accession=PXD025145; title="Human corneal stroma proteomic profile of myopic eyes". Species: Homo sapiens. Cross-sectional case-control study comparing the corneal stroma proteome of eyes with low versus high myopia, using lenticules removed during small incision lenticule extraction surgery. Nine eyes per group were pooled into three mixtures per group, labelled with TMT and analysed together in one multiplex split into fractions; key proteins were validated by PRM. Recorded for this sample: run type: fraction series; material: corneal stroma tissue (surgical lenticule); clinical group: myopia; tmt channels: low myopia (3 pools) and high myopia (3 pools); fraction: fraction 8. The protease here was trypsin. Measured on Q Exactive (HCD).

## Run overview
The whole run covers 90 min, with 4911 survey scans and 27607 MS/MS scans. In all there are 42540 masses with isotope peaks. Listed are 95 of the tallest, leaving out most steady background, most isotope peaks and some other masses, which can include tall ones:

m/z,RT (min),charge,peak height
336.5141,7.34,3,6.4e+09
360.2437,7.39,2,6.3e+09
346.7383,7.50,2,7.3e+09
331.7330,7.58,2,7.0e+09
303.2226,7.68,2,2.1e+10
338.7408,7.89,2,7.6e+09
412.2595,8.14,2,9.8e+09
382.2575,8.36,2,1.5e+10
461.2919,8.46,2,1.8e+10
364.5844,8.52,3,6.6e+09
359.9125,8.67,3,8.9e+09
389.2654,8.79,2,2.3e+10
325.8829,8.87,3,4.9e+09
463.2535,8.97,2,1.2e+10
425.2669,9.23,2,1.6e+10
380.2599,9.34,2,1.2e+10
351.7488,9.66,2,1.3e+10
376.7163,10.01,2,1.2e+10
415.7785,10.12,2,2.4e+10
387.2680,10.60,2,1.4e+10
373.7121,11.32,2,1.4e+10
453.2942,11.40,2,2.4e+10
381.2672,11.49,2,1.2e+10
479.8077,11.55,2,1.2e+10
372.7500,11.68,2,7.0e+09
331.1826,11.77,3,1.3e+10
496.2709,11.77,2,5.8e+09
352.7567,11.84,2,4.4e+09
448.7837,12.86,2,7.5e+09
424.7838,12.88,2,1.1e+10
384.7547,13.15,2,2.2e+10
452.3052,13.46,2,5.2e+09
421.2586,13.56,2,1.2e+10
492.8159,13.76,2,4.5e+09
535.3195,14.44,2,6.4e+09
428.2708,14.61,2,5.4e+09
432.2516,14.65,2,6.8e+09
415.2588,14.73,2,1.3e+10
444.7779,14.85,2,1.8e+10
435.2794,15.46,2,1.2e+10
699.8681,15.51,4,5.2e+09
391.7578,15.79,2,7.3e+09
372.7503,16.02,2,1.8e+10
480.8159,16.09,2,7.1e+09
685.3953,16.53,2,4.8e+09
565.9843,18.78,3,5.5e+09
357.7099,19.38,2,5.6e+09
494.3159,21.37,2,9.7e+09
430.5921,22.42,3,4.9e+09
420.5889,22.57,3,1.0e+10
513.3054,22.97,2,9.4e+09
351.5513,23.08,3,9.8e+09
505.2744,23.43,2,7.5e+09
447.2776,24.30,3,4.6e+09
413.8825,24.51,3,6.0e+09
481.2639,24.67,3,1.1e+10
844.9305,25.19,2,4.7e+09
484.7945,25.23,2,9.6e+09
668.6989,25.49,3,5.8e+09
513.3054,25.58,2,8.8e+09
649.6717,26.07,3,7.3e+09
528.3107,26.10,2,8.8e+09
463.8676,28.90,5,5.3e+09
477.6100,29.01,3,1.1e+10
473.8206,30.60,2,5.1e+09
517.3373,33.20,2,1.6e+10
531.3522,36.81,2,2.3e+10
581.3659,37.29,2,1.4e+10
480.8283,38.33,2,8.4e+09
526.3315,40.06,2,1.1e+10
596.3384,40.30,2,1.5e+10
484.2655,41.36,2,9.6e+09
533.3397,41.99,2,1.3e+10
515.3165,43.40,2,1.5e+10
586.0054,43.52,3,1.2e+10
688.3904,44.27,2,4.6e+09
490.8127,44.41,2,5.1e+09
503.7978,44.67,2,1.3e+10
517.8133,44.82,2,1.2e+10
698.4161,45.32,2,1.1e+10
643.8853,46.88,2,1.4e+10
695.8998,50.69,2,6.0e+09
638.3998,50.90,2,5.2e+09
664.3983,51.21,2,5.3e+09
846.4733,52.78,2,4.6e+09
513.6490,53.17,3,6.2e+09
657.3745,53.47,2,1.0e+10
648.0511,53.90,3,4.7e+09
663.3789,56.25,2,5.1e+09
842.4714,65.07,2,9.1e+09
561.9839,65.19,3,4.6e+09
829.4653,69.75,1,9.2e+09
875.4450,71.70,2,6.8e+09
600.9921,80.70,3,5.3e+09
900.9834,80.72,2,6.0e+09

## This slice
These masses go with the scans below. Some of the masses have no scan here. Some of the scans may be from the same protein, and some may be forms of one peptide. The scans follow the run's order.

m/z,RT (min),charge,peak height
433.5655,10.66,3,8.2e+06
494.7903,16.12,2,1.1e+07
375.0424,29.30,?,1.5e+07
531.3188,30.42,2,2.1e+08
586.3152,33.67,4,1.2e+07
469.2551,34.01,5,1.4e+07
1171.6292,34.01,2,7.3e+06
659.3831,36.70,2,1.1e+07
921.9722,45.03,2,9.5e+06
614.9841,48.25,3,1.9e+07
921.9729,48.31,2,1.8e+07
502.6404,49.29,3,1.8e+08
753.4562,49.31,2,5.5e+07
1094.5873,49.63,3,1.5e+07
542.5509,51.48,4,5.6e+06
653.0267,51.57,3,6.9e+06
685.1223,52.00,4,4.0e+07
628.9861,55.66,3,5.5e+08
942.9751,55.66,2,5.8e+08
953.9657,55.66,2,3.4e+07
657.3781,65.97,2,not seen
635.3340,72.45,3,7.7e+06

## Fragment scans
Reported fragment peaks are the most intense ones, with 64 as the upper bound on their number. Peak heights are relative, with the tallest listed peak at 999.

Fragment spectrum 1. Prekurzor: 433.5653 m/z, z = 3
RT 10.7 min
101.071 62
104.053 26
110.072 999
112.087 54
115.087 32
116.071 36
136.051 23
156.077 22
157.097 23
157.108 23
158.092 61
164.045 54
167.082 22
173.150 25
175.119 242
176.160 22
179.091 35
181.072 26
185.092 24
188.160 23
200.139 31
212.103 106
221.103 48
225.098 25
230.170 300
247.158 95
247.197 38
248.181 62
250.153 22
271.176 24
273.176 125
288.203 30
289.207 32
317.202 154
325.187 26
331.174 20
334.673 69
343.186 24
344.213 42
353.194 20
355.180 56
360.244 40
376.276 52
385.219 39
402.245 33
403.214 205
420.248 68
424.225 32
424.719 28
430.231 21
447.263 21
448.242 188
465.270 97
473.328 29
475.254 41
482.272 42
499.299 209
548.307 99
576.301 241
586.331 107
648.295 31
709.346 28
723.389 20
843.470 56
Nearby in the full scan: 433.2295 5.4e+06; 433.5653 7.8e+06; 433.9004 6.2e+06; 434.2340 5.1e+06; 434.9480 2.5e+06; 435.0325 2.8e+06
Plausible peptides:
* (+229.16)-SMQHSPNLR [0.99]
Peak assignments:
* 175.119 = y1 +R
* 288.203 = y2 +L
* 402.245 = y3 +N
* 499.299 = y4 +P
* 250.153 = y4(2+)
* 586.331 = y5 +S
* 723.389 = y6 +H
* 317.202 = b1 +(+229.16)-S
* 448.242 = b2 +M
* 576.301 = b3 +Q
* 157.108 = y1-H2O
* 158.092 = y1-NH3
* 271.176 = y2-NH3
* 385.219 = y3-NH3
* 482.272 = y4-NH3
* 353.194 = y6-H2O(2+)
* 430.231 = b2-H2O
* 289.207 = a1
* 420.248 = a2
* 548.307 = a3
* 157.097 = SP-CO internal
* 167.082 = SP-H2O internal
* 185.092 = SP internal
* 212.103 = PN internal
* 225.098 = HS internal
* 325.187 = PNL internal
* 101.071 = immonium Q
* 104.053 = immonium M
* 110.072 = immonium H
* 112.087 = immonium R-NH3
* 230.170 = intact tag

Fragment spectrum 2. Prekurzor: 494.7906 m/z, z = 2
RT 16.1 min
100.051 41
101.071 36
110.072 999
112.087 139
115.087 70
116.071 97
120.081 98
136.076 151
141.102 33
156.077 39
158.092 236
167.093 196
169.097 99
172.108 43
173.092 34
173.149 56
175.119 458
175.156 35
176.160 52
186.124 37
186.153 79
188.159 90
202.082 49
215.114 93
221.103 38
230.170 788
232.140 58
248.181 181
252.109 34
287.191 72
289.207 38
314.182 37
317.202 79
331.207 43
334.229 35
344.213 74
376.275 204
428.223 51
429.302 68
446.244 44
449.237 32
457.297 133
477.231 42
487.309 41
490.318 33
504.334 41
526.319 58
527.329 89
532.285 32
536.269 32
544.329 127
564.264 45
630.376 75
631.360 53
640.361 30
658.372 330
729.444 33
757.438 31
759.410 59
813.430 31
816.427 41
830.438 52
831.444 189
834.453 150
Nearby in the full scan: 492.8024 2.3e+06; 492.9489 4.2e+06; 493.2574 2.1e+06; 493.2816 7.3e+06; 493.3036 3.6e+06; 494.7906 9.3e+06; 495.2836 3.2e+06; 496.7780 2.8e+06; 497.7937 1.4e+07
Plausible peptides:
* (+229.16)-GGLSNVGR [0.99]
Peak assignments:
* 175.119 = y1 +R
* 232.140 = y2 +G
* 331.207 = y3 +V
* 532.285 = y5 +SN
* 287.191 = b1 +(+229.16)-G
* 344.213 = b2 +G
* 457.297 = b3 +L
* 544.329 = b4 +S
* 658.372 = b5 +N
* 757.438 = b6 +V
* 158.092 = y1-NH3
* 215.114 = y2-NH3
* 314.182 = y3-NH3
* 428.223 = y4-NH3
* 526.319 = b4-H2O
* 640.361 = b5-H2O
* 429.302 = a3
* 630.376 = a5
* 729.444 = a6
* 112.087 = immonium R-NH3
* 230.170 = intact tag

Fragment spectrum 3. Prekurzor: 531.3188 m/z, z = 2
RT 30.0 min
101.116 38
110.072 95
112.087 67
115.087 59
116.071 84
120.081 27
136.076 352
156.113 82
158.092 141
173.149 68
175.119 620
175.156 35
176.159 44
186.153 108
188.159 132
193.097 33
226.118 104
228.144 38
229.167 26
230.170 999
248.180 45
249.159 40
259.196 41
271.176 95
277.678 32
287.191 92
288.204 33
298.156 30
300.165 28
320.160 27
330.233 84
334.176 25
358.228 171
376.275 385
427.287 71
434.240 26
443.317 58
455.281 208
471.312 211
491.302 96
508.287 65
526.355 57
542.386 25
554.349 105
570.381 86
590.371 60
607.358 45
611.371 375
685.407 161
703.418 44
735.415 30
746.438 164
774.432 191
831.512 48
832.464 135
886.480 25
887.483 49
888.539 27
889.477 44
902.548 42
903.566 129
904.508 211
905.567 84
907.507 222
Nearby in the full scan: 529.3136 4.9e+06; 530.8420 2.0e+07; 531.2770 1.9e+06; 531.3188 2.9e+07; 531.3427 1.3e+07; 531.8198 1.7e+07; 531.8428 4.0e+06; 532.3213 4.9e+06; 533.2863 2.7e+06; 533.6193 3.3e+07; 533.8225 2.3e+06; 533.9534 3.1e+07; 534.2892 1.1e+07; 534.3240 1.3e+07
Plausible peptides:
* (+229.16)-PQVGYIR [0.99]
Peak assignments:
* 175.119 = y1 +R
* 288.204 = y2 +I
* 508.287 = y4 +GY
* 607.358 = y5 +V
* 735.415 = y6 +Q
* 455.281 = b2 +(+229.16)-PQ
* 554.349 = b3 +V
* 611.371 = b4 +G
* 774.432 = b5 +Y
* 158.092 = y1-NH3
* 271.176 = y2-NH3
* 434.240 = y3-NH3
* 427.287 = a2
* 526.355 = a3
* 746.438 = a5
* 320.160 = VGY internal
* 334.176 = GYI internal
* 112.087 = immonium R-NH3
* 136.076 = immonium Y
* 230.170 = intact tag

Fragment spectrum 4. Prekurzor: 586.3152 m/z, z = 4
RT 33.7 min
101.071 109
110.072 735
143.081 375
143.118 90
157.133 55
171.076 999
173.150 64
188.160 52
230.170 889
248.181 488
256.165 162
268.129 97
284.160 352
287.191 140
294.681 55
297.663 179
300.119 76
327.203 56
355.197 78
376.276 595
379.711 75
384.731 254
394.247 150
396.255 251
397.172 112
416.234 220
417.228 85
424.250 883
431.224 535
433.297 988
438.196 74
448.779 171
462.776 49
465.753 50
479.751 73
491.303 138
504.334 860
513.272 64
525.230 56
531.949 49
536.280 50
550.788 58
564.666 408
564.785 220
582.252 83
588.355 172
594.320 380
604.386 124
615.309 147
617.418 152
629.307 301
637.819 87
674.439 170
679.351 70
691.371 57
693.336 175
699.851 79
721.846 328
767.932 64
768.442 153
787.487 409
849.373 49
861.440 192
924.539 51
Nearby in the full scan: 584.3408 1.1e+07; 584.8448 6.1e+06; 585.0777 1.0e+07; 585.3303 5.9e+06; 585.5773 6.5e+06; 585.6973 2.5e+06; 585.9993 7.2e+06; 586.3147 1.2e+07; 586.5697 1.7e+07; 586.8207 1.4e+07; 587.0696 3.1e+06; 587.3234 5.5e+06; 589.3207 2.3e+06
Plausible peptides:
* (+229.16)-GHP(+15.99)GPP(+15.99)GPP(+15.99)GEQGLP(+15.99)GLAGK(+229.16) [0.70]
Peak assignments:
* 376.276 = y1 +K(+229.16)
* 433.297 = y2 +G
* 504.334 = y3 +A
* 617.418 = y4 +L
* 674.439 = y5 +G
* 787.487 = y6 +P(+15.99)
* 394.247 = y6(2+)
* 287.191 = b1 +(+229.16)-G
* 424.250 = b2 +H
* 594.320 = b4 +P(+15.99)G
* 297.663 = b4(2+)
* 691.371 = b5 +P
* 861.440 = b7 +P(+15.99)G
* 431.224 = b7(2+)
* 479.751 = b8(2+) +P
* 564.785 = b10(2+) +P(+15.99)G
* 629.307 = b11(2+) +E
* 693.336 = b12(2+) +Q
* 721.846 = b13(2+) +G
* 396.255 = a2
* 143.081 = P(+15.99)G-CO internal
* 171.076 = P(+15.99)G internal
* 268.129 = P(+15.99)GP internal
* 284.160 = GLP(+15.99) internal
* 300.119 = P(+15.99)GE internal
* 355.197 = P(+15.99)GLA internal
* 397.172 = PP(+15.99)GE internal
* 438.196 = P(+15.99)GPP(+15.99)G internal
* 525.230 = PP(+15.99)GEQ internal
* 582.252 = PP(+15.99)GEQG internal
* 101.071 = immonium Q
* 110.072 = immonium H
* 230.170 = intact tag

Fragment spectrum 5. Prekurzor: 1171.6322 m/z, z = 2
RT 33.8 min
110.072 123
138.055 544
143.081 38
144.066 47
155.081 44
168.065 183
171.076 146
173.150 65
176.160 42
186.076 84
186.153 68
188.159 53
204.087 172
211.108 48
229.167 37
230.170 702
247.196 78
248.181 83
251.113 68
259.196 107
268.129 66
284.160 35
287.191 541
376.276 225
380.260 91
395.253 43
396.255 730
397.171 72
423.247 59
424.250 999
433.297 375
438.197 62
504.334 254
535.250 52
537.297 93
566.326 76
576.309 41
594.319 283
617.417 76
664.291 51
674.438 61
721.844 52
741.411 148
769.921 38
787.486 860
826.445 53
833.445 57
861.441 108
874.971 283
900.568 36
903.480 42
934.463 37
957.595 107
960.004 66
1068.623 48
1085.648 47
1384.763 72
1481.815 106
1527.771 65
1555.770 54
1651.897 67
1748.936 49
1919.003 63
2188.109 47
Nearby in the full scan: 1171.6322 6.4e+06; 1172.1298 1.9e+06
Plausible peptides:
* (+229.16)-GHP(+15.99)GPP(+15.99)GPP(+15.99)GEQGLP(+15.99)GLAGK(+229.16) [0.75]
Peak assignments:
* 376.276 = y1 +K(+229.16)
* 433.297 = y2 +G
* 504.334 = y3 +A
* 617.417 = y4 +L
* 674.438 = y5 +G
* 787.486 = y6 +P(+15.99)
* 900.568 = y7 +L
* 957.595 = y8 +G
* 1085.648 = y9 +Q
* 1384.763 = y12 +P(+15.99)GE
* 1481.815 = y13 +P
* 741.411 = y13(2+)
* 769.921 = y14(2+) +G
* 1651.897 = y15 +P(+15.99)
* 826.445 = y15(2+)
* 1748.936 = y16 +P
* 874.971 = y16(2+)
* 903.480 = y17(2+) +G
* 1919.003 = y18 +P(+15.99)
* 960.004 = y18(2+)
* 287.191 = b1 +(+229.16)-G
* 424.250 = b2 +H
* 537.297 = b3 +P(+15.99)
* 594.319 = b4 +G
* 861.441 = b7 +PP(+15.99)G
* 721.844 = b13(2+)
* 1555.770 = b14 +L
* 1068.623 = y9-NH3
* 576.309 = b4-H2O
* 259.196 = a1
* 396.255 = a2
* 566.326 = a4
* 833.445 = a7
* 1527.771 = a14
* 143.081 = P(+15.99)G-CO internal
* 155.081 = GP internal
* 171.076 = P(+15.99)G internal
* 211.108 = PP(+15.99) internal
* 251.113 = HP(+15.99) internal
* 268.129 = P(+15.99)GP internal
* 284.160 = GLP(+15.99) internal
* 397.171 = PP(+15.99)GE internal
* 438.197 = P(+15.99)GPP(+15.99)G internal
* 535.250 = P(+15.99)GPP(+15.99)GP internal
* 110.072 = immonium H
* 230.170 = intact tag

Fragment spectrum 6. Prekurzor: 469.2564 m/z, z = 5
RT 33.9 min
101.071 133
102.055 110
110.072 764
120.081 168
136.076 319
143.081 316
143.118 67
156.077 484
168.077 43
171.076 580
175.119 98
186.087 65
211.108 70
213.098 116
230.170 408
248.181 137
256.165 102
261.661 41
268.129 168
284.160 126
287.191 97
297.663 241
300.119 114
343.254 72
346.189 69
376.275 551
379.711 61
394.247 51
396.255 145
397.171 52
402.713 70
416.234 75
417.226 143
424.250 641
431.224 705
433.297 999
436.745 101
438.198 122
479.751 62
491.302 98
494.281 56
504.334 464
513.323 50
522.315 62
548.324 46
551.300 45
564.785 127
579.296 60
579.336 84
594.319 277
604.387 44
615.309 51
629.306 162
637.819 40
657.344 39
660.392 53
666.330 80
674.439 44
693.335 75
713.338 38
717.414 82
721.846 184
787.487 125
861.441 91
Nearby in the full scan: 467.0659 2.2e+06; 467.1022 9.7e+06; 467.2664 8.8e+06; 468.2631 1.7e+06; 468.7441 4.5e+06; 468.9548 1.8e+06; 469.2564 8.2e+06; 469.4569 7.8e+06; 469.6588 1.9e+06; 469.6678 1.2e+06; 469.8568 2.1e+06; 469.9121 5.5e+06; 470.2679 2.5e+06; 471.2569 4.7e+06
Plausible peptides:
* (+229.16)-GHP(+15.99)GPP(+15.99)GPP(+15.99)GEQGLP(+15.99)GLAGK(+229.16) [0.70]
Peak assignments:
* 376.275 = y1 +K(+229.16)
* 433.297 = y2 +G
* 504.334 = y3 +A
* 674.439 = y5 +GL
* 787.487 = y6 +P(+15.99)
* 394.247 = y6(2+)
* 287.191 = b1 +(+229.16)-G
* 424.250 = b2 +H
* 594.319 = b4 +P(+15.99)G
* 297.663 = b4(2+)
* 346.189 = b5(2+) +P
* 402.713 = b6(2+) +P(+15.99)
* 861.441 = b7 +G
* 431.224 = b7(2+)
* 479.751 = b8(2+) +P
* 564.785 = b10(2+) +P(+15.99)G
* 629.306 = b11(2+) +E
* 693.335 = b12(2+) +Q
* 721.846 = b13(2+) +G
* 713.338 = b13-NH3(2+)
* 396.255 = a2
* 143.081 = P(+15.99)G-CO internal
* 171.076 = P(+15.99)G internal
* 186.087 = QG internal
* 211.108 = PP(+15.99) internal
* 268.129 = P(+15.99)GP internal
* 284.160 = GLP(+15.99) internal
* 300.119 = P(+15.99)GE internal
* 397.171 = PP(+15.99)GE internal
* 438.198 = P(+15.99)GPP(+15.99)G internal
* 101.071 = immonium Q
* 102.055 = immonium E
* 110.072 = immonium H
* 230.170 = intact tag

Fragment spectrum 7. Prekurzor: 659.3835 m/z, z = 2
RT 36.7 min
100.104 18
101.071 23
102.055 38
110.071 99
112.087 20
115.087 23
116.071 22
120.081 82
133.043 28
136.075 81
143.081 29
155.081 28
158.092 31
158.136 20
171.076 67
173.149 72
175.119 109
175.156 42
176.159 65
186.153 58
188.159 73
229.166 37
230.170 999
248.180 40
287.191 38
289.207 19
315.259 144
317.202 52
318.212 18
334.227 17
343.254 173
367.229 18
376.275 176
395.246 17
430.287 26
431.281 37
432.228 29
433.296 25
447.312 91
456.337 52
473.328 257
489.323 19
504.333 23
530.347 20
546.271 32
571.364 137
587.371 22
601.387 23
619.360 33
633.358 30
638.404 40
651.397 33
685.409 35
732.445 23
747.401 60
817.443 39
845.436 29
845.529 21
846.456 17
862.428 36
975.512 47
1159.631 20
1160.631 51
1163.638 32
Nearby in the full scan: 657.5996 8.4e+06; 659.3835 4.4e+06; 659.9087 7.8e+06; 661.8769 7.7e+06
Plausible peptides:
* (+229.16)-ILDNC(+57.02)PK(+229.16) [0.99]
Peak assignments:
* 376.275 = y1 +K(+229.16)
* 473.328 = y2 +P
* 633.358 = y3 +C(+57.02)
* 747.401 = y4 +N
* 862.428 = y5 +D
* 975.512 = y6 +L
* 343.254 = b1 +(+229.16)-I
* 456.337 = b2 +L
* 571.364 = b3 +D
* 685.409 = b4 +N
* 845.436 = b5 +C(+57.02)
* 315.259 = a1
* 817.443 = a5
* 133.043 = immonium C(cam)
* 230.170 = intact tag

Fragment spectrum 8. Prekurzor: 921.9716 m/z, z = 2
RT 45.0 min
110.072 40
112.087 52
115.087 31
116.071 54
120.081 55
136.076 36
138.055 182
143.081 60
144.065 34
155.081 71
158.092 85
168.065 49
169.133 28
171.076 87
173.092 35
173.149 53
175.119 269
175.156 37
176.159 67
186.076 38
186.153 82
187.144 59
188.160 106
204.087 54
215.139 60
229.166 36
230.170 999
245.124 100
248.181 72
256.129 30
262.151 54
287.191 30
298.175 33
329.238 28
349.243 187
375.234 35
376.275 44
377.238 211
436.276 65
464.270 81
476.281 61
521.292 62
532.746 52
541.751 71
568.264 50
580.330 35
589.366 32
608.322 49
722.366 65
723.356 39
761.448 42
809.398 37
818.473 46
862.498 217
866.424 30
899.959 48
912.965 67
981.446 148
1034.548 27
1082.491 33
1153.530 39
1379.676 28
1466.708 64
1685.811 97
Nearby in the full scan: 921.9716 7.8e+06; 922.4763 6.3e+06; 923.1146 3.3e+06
Plausible peptides:
* (+229.16)-FSGSNSGN(+0.98)TATLTISR [0.99]
Peak assignments:
* 175.119 = y1 +R
* 262.151 = y2 +S
* 375.234 = y3 +I
* 476.281 = y4 +T
* 589.366 = y5 +L
* 761.448 = y7 +AT
* 862.498 = y8 +T
* 1034.548 = y10 +GN(+0.98)
* 1379.676 = y14
* 1466.708 = y15 +S
* 377.238 = b1 +(+229.16)-F
* 464.270 = b2 +S
* 521.292 = b3 +G
* 608.322 = b4 +S
* 722.366 = b5 +N
* 809.398 = b6 +S
* 866.424 = b7 +G
* 981.446 = b8 +N(+0.98)
* 1082.491 = b9 +T
* 1153.530 = b10 +A
* 158.092 = y1-NH3
* 245.124 = y2-NH3
* 349.243 = a1
* 436.276 = a2
* 580.330 = a4
* 912.965 = p-H2O(2+)
* 155.081 = TA-H2O internal
* 173.092 = TA internal
* 187.144 = TL-CO internal
* 215.139 = TL internal
* 112.087 = immonium R-NH3
* 120.081 = immonium F
* 230.170 = intact tag

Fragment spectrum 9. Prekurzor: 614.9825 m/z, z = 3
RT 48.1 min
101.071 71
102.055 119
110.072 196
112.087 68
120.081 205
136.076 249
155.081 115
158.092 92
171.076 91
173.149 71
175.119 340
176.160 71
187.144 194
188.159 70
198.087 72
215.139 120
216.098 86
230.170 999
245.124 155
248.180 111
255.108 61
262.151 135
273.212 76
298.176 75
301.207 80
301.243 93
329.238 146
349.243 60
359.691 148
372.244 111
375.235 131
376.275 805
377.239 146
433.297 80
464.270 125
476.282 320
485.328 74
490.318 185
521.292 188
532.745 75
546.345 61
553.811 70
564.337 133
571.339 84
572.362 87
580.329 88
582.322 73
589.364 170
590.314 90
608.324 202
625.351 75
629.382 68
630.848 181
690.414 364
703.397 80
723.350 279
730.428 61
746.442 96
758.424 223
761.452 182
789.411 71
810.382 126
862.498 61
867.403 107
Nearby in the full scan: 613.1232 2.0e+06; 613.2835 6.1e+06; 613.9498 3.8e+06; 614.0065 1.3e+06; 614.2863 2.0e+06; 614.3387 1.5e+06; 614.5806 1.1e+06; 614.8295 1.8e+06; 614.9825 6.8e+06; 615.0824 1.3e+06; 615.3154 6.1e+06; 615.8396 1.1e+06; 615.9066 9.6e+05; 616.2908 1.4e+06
Same neutral mass as scan 8, at another charge, but 3 min later. A modification may sit on another residue here, which would move the fragments between the two sites. The peaks in common include scan 8's b4, y1, y2, y3, y4, y5, y7 and y8.
Plausible peptides:
* (+229.16)-FSGSN(+0.98)SGNTATLTISR [0.99]
Peak assignments:
* 175.119 = y1 +R
* 262.151 = y2 +S
* 375.235 = y3 +I
* 476.282 = y4 +T
* 589.364 = y5 +L
* 690.414 = y6 +T
* 761.452 = y7 +A
* 862.498 = y8 +T
* 377.239 = b1 +(+229.16)-F
* 464.270 = b2 +S
* 521.292 = b3 +G
* 608.324 = b4 +S
* 723.350 = b5 +N(+0.98)
* 810.382 = b6 +S
* 867.403 = b7 +G
* 158.092 = y1-NH3
* 245.124 = y2-NH3
* 590.314 = b4-H2O
* 349.243 = a1
* 580.329 = a4
* 112.087 = immonium R-NH3
* 120.081 = immonium F
* 230.170 = intact tag

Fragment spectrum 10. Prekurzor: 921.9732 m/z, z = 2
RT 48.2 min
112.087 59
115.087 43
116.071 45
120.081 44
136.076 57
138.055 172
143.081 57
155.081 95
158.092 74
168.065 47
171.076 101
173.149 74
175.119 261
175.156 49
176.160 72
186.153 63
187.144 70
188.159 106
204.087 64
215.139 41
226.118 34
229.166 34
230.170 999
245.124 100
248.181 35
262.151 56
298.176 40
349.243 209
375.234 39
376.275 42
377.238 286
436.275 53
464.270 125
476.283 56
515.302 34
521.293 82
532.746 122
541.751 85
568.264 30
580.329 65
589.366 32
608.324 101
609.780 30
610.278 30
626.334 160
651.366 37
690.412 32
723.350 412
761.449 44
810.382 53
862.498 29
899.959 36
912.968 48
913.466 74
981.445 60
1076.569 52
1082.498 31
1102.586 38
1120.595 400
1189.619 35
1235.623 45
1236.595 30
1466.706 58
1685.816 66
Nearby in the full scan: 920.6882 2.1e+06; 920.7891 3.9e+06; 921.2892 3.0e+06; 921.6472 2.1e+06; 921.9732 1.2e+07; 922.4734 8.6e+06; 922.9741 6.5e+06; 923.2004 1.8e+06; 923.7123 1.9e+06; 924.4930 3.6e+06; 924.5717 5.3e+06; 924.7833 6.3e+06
The same precursor as scan 8, but 3 min later. A modification may sit on another residue here, which would move the fragments between the two sites. Shared peaks include scan 8's y1, y2, y3, y4, y5, y7, y8 and y15.
Plausible peptides:
* (+229.16)-FSGSN(+0.98)SGNTATLTISR [0.99]
Peak assignments:
* 175.119 = y1 +R
* 262.151 = y2 +S
* 375.234 = y3 +I
* 476.283 = y4 +T
* 589.366 = y5 +L
* 690.412 = y6 +T
* 761.449 = y7 +A
* 862.498 = y8 +T
* 1120.595 = y11 +SGN
* 1235.623 = y12 +N(+0.98)
* 1466.706 = y15 +SGS
* 377.238 = b1 +(+229.16)-F
* 464.270 = b2 +S
* 521.293 = b3 +G
* 608.324 = b4 +S
* 723.350 = b5 +N(+0.98)
* 810.382 = b6 +S
* 981.445 = b8 +GN
* 1082.498 = b9 +T
* 158.092 = y1-NH3
* 245.124 = y2-NH3
* 1102.586 = y11-H2O
* 349.243 = a1
* 436.275 = a2
* 580.329 = a4
* 912.968 = p-H2O(2+)
* 913.466 = p-NH3(2+)
* 187.144 = TL-CO internal
* 215.139 = TL internal
* 112.087 = immonium R-NH3
* 120.081 = immonium F
* 230.170 = intact tag

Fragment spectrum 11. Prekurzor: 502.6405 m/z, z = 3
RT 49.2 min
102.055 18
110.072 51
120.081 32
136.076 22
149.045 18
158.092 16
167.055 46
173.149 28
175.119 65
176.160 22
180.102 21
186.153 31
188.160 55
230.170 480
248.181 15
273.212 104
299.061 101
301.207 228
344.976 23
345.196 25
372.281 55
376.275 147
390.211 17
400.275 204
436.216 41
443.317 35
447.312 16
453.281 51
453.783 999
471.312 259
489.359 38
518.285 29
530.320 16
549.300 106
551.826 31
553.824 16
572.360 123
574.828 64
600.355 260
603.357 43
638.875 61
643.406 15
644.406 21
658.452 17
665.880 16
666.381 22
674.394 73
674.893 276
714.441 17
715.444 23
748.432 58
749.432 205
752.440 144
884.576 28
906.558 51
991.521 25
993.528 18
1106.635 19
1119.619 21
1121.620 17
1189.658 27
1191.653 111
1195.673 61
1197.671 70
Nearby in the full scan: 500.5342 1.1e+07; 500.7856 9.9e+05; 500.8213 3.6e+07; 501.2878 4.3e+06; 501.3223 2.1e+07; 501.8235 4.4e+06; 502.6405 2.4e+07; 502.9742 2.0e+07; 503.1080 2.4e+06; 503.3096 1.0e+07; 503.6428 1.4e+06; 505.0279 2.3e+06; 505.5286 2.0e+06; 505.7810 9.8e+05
Plausible peptides: no confident match

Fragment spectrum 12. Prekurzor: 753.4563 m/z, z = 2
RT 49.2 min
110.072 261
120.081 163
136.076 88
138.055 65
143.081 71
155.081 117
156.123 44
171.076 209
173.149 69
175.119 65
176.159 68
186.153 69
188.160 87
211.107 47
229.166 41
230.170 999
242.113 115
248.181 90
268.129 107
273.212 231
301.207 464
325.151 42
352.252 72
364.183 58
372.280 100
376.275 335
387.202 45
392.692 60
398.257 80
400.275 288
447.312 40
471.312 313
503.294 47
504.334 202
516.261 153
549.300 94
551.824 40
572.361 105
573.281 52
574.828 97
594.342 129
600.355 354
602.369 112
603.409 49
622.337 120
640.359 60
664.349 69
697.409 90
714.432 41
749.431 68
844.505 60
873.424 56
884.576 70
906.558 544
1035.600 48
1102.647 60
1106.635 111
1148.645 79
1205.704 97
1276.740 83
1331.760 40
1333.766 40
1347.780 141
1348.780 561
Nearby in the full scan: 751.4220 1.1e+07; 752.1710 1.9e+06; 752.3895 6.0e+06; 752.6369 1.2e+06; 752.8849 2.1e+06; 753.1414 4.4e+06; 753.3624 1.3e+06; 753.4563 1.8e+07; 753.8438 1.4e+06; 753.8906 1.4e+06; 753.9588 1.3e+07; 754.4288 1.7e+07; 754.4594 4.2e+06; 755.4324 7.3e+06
Plausible peptides:
* (+229.16)-AVAEPGIQLK(+229.16), carrying a sodium ion in place of a proton (+21.982 Da) at an undetermined site [0.90]
Peak assignments:
* 376.275 = y1 +K(+229.16)
* 884.576 = y6
* 1035.600 = y7 +E(+21.98)
* 1106.635 = y8 +A
* 1205.704 = y9 +V
* 301.207 = b1 +(+229.16)-A
* 400.275 = b2 +V
* 471.312 = b3 +A
* 622.337 = b4 +E(+21.98)
* 273.212 = a1
* 372.280 = a2
* 594.342 = a4
* 230.170 = intact tag

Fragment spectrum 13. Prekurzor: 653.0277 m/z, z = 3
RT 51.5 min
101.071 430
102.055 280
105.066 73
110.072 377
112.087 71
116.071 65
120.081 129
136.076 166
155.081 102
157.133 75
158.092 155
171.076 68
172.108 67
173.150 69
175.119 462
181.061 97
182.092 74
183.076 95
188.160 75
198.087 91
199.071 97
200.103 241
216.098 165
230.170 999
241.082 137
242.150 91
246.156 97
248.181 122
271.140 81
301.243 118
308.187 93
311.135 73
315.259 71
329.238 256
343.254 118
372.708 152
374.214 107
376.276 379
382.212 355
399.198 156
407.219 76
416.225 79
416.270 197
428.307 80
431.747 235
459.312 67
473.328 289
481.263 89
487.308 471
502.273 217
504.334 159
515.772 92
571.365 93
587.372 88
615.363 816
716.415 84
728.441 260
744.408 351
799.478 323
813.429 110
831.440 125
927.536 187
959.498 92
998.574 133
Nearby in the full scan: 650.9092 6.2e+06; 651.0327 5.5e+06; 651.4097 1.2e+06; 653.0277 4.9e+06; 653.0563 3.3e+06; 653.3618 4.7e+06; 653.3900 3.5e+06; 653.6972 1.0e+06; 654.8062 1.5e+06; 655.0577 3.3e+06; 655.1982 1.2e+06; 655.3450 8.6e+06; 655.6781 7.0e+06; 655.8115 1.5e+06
Plausible peptides:
* (+229.16)-VSAQESQAQAILQQAR [0.99]
Peak assignments:
* 175.119 = y1 +R
* 246.156 = y2 +A
* 374.214 = y3 +Q
* 502.273 = y4 +Q
* 728.441 = y6 +IL
* 799.478 = y7 +A
* 927.536 = y8 +Q
* 998.574 = y9 +A
* 329.238 = b1 +(+229.16)-V
* 416.270 = b2 +S
* 487.308 = b3 +A
* 615.363 = b4 +Q
* 744.408 = b5 +E
* 831.440 = b6 +S
* 959.498 = b7 +Q
* 158.092 = y1-NH3
* 813.429 = b6-H2O
* 301.243 = a1
* 459.312 = a3
* 587.372 = a4
* 716.415 = a5
* 271.140 = AQA internal
* 399.198 = QAQA internal
* 101.071 = immonium Q
* 102.055 = immonium E
* 112.087 = immonium R-NH3
* 230.170 = intact tag

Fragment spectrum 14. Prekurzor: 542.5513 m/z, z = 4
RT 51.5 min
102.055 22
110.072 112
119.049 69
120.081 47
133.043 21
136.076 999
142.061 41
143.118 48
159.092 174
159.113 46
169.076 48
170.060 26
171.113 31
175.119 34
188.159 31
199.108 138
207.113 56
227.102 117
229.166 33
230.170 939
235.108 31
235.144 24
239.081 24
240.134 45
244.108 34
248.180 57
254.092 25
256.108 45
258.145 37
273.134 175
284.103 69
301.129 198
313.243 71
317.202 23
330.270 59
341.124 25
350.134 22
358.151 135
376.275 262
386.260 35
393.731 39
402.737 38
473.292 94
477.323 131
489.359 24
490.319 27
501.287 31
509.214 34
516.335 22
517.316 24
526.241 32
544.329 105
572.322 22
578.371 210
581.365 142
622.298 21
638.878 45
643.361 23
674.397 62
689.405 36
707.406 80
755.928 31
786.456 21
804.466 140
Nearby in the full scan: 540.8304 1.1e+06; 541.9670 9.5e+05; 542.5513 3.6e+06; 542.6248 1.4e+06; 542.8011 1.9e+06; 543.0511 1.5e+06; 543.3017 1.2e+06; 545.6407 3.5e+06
Plausible peptides:
* NWGLSVYADK(+229.16)PETTK(+229.16) [0.99]
Peak assignments:
* 376.275 = y1 +K(+229.16)
* 477.323 = y2 +T
* 578.371 = y3 +T
* 707.406 = y4 +E
* 804.466 = y5 +P
* 402.737 = y5(2+)
* 581.365 = y6(2+) +K(+229.16)
* 638.878 = y7(2+) +D
* 674.397 = y8(2+) +A
* 755.928 = y9(2+) +Y
* 301.129 = b2 +NW
* 358.151 = b3 +G
* 689.405 = y4-H2O
* 786.456 = y5-H2O
* 393.731 = y5-H2O(2+)
* 284.103 = b2-NH3
* 341.124 = b3-NH3
* 273.134 = a2
* 143.118 = GL-CO internal
* 171.113 = GL internal
* 199.108 = PE-CO internal
* 207.113 = YA-CO internal
* 227.102 = PE internal
* 235.108 = YA internal
* 240.134 = GLS-H2O internal
* 244.108 = WG internal
* 258.145 = GLS internal
* 350.134 = YAD internal
* 473.292 = DK(+229.16) internal
* 544.329 = ADK(+229.16) internal
* 102.055 = immonium E
* 136.076 = immonium Y
* 159.092 = immonium W
* 230.170 = intact tag

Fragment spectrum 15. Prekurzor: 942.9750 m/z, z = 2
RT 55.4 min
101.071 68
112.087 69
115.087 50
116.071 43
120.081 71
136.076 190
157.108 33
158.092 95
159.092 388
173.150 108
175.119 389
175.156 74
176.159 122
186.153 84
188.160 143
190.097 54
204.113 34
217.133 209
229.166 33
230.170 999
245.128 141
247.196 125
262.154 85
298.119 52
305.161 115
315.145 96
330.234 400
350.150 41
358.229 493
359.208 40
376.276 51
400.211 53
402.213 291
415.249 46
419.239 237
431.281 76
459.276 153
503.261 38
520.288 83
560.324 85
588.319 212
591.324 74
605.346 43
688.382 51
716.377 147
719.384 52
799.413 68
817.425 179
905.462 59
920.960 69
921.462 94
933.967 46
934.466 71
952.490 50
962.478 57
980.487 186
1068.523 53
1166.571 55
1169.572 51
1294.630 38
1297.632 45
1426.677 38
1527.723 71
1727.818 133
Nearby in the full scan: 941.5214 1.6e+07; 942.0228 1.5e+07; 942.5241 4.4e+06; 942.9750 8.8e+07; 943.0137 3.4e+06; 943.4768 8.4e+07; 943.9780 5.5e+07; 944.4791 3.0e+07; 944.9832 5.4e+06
Plausible peptides:
* (+229.16)-QTEQTYWQATPFR [0.99]
Peak assignments:
* 175.119 = y1 +R
* 419.239 = y3 +PF
* 520.288 = y4 +T
* 591.324 = y5 +A
* 719.384 = y6 +Q
* 905.462 = y7 +W
* 1068.523 = y8 +Y
* 1169.572 = y9 +T
* 1297.632 = y10 +Q
* 1426.677 = y11 +E
* 1527.723 = y12 +T
* 358.229 = b1 +(+229.16)-Q
* 459.276 = b2 +T
* 588.319 = b3 +E
* 716.377 = b4 +Q
* 817.425 = b5 +T
* 980.487 = b6 +Y
* 1166.571 = b7 +W
* 1294.630 = b8 +Q
* 157.108 = y1-H2O
* 158.092 = y1-NH3
* 305.161 = y2-NH3
* 402.213 = y3-NH3
* 503.261 = y4-NH3
* 799.413 = b5-H2O
* 962.478 = b6-H2O
* 330.234 = a1
* 431.281 = a2
* 560.324 = a3
* 688.382 = a4
* 952.490 = a6
* 933.967 = p-H2O(2+)
* 934.466 = p-NH3(2+)
* 217.133 = PF-CO internal
* 245.128 = PF internal
* 315.145 = WQ internal
* 350.150 = YW internal
* 101.071 = immonium Q
* 112.087 = immonium R-NH3
* 120.081 = immonium F
* 136.076 = immonium Y
* 159.092 = immonium W
* 230.170 = intact tag

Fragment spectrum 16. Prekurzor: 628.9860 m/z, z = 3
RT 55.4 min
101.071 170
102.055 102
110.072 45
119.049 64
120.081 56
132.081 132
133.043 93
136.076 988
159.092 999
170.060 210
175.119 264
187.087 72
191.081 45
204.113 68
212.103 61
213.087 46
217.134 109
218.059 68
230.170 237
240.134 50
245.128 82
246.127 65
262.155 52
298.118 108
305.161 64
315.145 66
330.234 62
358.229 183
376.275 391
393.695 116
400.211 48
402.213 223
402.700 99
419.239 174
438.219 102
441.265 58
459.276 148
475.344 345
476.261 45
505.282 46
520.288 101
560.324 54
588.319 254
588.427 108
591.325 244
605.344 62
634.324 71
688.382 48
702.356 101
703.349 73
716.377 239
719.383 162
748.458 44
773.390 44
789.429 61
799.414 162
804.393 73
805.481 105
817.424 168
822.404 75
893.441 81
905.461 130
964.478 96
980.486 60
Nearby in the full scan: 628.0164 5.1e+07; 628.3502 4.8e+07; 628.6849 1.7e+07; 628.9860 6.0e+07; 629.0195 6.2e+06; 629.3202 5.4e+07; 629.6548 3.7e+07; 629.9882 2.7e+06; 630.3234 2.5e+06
Same neutral mass as scan 15, at another charge and at about the same time. Shared peaks include scan 15's b5, b6, y1, y3, y4, y5, y6 and y7.
Plausible peptides:
* (+229.16)-QTEQTYWQATPFR [0.99]
Peak assignments:
* 175.119 = y1 +R
* 419.239 = y3 +PF
* 520.288 = y4 +T
* 591.325 = y5 +A
* 719.383 = y6 +Q
* 905.461 = y7 +W
* 358.229 = b1 +(+229.16)-Q
* 459.276 = b2 +T
* 588.319 = b3 +E
* 716.377 = b4 +Q
* 817.424 = b5 +T
* 980.486 = b6 +Y
* 305.161 = y2-NH3
* 402.213 = y3-NH3
* 702.356 = y6-NH3
* 441.265 = b2-H2O
* 799.414 = b5-H2O
* 330.234 = a1
* 560.324 = a3
* 688.382 = a4
* 789.429 = a5
* 217.134 = PF-CO internal
* 245.128 = PF internal
* 315.145 = WQ internal
* 101.071 = immonium Q
* 102.055 = immonium E
* 120.081 = immonium F
* 136.076 = immonium Y
* 159.092 = immonium W
* 230.170 = intact tag

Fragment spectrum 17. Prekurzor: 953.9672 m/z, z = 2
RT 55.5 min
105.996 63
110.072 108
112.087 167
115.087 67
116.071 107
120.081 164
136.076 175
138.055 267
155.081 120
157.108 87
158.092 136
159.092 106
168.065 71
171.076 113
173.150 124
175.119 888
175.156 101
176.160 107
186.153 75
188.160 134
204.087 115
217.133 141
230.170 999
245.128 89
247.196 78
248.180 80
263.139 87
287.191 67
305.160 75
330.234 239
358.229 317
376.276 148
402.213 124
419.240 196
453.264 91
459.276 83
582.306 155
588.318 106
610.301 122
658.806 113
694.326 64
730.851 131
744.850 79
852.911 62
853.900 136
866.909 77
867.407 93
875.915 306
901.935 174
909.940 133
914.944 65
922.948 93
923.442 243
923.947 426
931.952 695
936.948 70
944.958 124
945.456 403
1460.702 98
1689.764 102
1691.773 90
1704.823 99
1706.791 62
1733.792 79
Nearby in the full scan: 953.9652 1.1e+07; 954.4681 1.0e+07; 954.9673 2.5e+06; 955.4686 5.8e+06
Plausible peptides:
* (+229.16)-QTEQTYWQATPFR with a sodium ion in place of a proton (+21.982 Da); the site is not settled [0.40]
Peak assignments:
* 175.119 = y1 +R
* 419.240 = y3 +PF
* 358.229 = b1 +(+229.16)-Q
* 459.276 = b2 +T
* 610.301 = b3 +E(+21.98)
* 157.108 = y1-H2O
* 158.092 = y1-NH3
* 305.160 = y2-NH3
* 402.213 = y3-NH3
* 330.234 = a1
* 582.306 = a3
* 944.958 = p-H2O(2+)
* 945.456 = p-NH3(2+)
* 112.087 = immonium R-NH3
* 120.081 = immonium F
* 136.076 = immonium Y
* 159.092 = immonium W
* 230.170 = intact tag

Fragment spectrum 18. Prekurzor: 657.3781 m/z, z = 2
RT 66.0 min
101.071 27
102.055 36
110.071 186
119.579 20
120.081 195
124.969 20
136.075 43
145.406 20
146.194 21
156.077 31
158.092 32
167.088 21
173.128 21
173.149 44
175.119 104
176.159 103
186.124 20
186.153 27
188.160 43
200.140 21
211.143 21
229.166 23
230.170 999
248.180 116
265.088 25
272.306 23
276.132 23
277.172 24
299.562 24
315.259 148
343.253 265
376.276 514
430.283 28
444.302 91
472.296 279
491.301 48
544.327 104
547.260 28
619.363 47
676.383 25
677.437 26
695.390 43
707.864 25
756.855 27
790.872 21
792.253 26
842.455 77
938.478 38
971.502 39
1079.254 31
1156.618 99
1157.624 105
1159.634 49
Plausible peptides:
* (+229.16)-LEFGFDK(+229.16) [0.98]
Peak assignments:
* 376.276 = y1 +K(+229.16)
* 491.301 = y2 +D
* 695.390 = y4 +GF
* 842.455 = y5 +F
* 971.502 = y6 +E
* 343.253 = b1 +(+229.16)-L
* 472.296 = b2 +E
* 619.363 = b3 +F
* 676.383 = b4 +G
* 938.478 = b6 +FD
* 315.259 = a1
* 444.302 = a2
* 102.055 = immonium E
* 120.081 = immonium F
* 230.170 = intact tag

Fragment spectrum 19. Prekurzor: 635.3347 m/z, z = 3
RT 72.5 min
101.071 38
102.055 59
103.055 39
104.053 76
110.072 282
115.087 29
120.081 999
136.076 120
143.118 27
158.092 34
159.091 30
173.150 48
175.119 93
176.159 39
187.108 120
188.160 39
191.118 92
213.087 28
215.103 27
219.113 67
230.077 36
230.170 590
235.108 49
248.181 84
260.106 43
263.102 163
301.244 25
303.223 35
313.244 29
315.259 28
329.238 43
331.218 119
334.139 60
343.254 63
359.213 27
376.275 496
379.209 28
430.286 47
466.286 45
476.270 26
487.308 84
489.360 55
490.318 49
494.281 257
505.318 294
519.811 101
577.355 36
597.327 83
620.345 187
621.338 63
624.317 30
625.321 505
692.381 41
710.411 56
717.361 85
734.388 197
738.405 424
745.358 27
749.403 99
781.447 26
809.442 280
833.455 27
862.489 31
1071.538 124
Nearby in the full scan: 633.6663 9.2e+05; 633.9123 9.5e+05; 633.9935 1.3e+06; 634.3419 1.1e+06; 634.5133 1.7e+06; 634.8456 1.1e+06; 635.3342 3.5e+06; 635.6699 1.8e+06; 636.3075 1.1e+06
Plausible peptides:
* (+229.16)-TYMLAFDVNDEK(+229.16) [0.99]
Peak assignments:
* 376.275 = y1 +K(+229.16)
* 505.318 = y2 +E
* 620.345 = y3 +D
* 734.388 = y4 +N
* 833.455 = y5 +V
* 331.218 = b1 +(+229.16)-T
* 494.281 = b2 +Y
* 625.321 = b3 +M
* 738.405 = b4 +L
* 809.442 = b5 +A
* 1071.538 = b7 +FD
* 487.308 = y2-H2O
* 717.361 = y4-NH3
* 476.270 = b2-H2O
* 303.223 = a1
* 466.286 = a2
* 597.327 = a3
* 710.411 = a4
* 781.447 = a5
* 187.108 = DV-CO internal
* 191.118 = AF-CO internal
* 215.103 = DV internal
* 219.113 = AF internal
* 230.077 = ND internal
* 235.108 = FD-CO internal
* 263.102 = FD internal
* 334.139 = AFD internal
* 102.055 = immonium E
* 104.053 = immonium M
* 120.081 = immonium F
* 136.076 = immonium Y
* 230.170 = intact tag

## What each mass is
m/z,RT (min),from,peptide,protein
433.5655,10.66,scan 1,(+229.16)-SMQHSPNLR,NEBL (or a close relative)
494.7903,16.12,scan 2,(+229.16)-GGLSNVGR,VIT
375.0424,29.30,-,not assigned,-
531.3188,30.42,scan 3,(+229.16)-PQVGYIR,THBS4 (or a close relative)
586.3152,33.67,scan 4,(+229.16)-GHP(+15.99)GPP(+15.99)GPP(+15.99)GEQGLP(+15.99)GLAGK(+229.16) (uncertain),"COL5A1, if the peptide is right"
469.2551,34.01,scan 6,(+229.16)-GHP(+15.99)GPP(+15.99)GPP(+15.99)GEQGLP(+15.99)GLAGK(+229.16) (uncertain),"COL5A1, if the peptide is right"
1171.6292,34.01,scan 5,(+229.16)-GHP(+15.99)GPP(+15.99)GPP(+15.99)GEQGLP(+15.99)GLAGK(+229.16) (uncertain),"COL5A1, if the peptide is right"
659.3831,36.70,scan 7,(+229.16)-ILDNC(+57.02)PK(+229.16),THBS4
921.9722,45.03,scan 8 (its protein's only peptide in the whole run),(+229.16)-FSGSNSGN(+0.98)TATLTISR,IGLV3-9 (or a close relative) (rests on one peptide)
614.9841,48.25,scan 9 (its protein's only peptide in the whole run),(+229.16)-FSGSN(+0.98)SGNTATLTISR,IGLV3-9 (or a close relative) (rests on one peptide)
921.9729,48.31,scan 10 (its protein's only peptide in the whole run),(+229.16)-FSGSN(+0.98)SGNTATLTISR,IGLV3-9 (or a close relative) (rests on one peptide)
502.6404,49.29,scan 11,not assigned,-
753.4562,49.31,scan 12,(+229.16)-AVAEPGIQLK(+229.16) with a sodium ion in place of a proton (+21.982 Da); the site is not settled,THBS4 (or a close relative)
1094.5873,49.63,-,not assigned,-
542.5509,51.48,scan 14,NWGLSVYADK(+229.16)PETTK(+229.16),ORM1
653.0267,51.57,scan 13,(+229.16)-VSAQESQAQAILQQAR,COL5A1
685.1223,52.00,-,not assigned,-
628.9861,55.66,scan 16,(+229.16)-QTEQTYWQATPFR,THBS4 (or a close relative)
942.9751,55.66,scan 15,(+229.16)-QTEQTYWQATPFR,THBS4 (or a close relative)
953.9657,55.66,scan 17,(+229.16)-QTEQTYWQATPFR + a sodium ion in place of a proton (+21.982 Da) (site open) (only a guess),"THBS4 (or a close relative), if the peptide is right"
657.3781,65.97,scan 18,(+229.16)-LEFGFDK(+229.16),VIT
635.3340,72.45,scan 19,(+229.16)-TYMLAFDVNDEK(+229.16),ORM1

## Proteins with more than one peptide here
- Scans 2 and 18: 2 peptides of Vitrin (VIT, Q6UXI7). These scans cover residues 367-374 and 545-551 of its 678 residues.
- Scans 3, 7, 12, 15 and 16: 4 peptides of Thrombospondin-4 (THBS4, P35443). These scans cover residues 578-584, 815-837 and 889-895 of its 961 residues. 3 of the peptides could also come from a close relative. Scan 17 may belong here too.
- Scans 14 and 19: 2 peptides of Alpha-1-acid glycoprotein 1 (ORM1, P02763). These scans cover residues 127-153 of its 201 residues.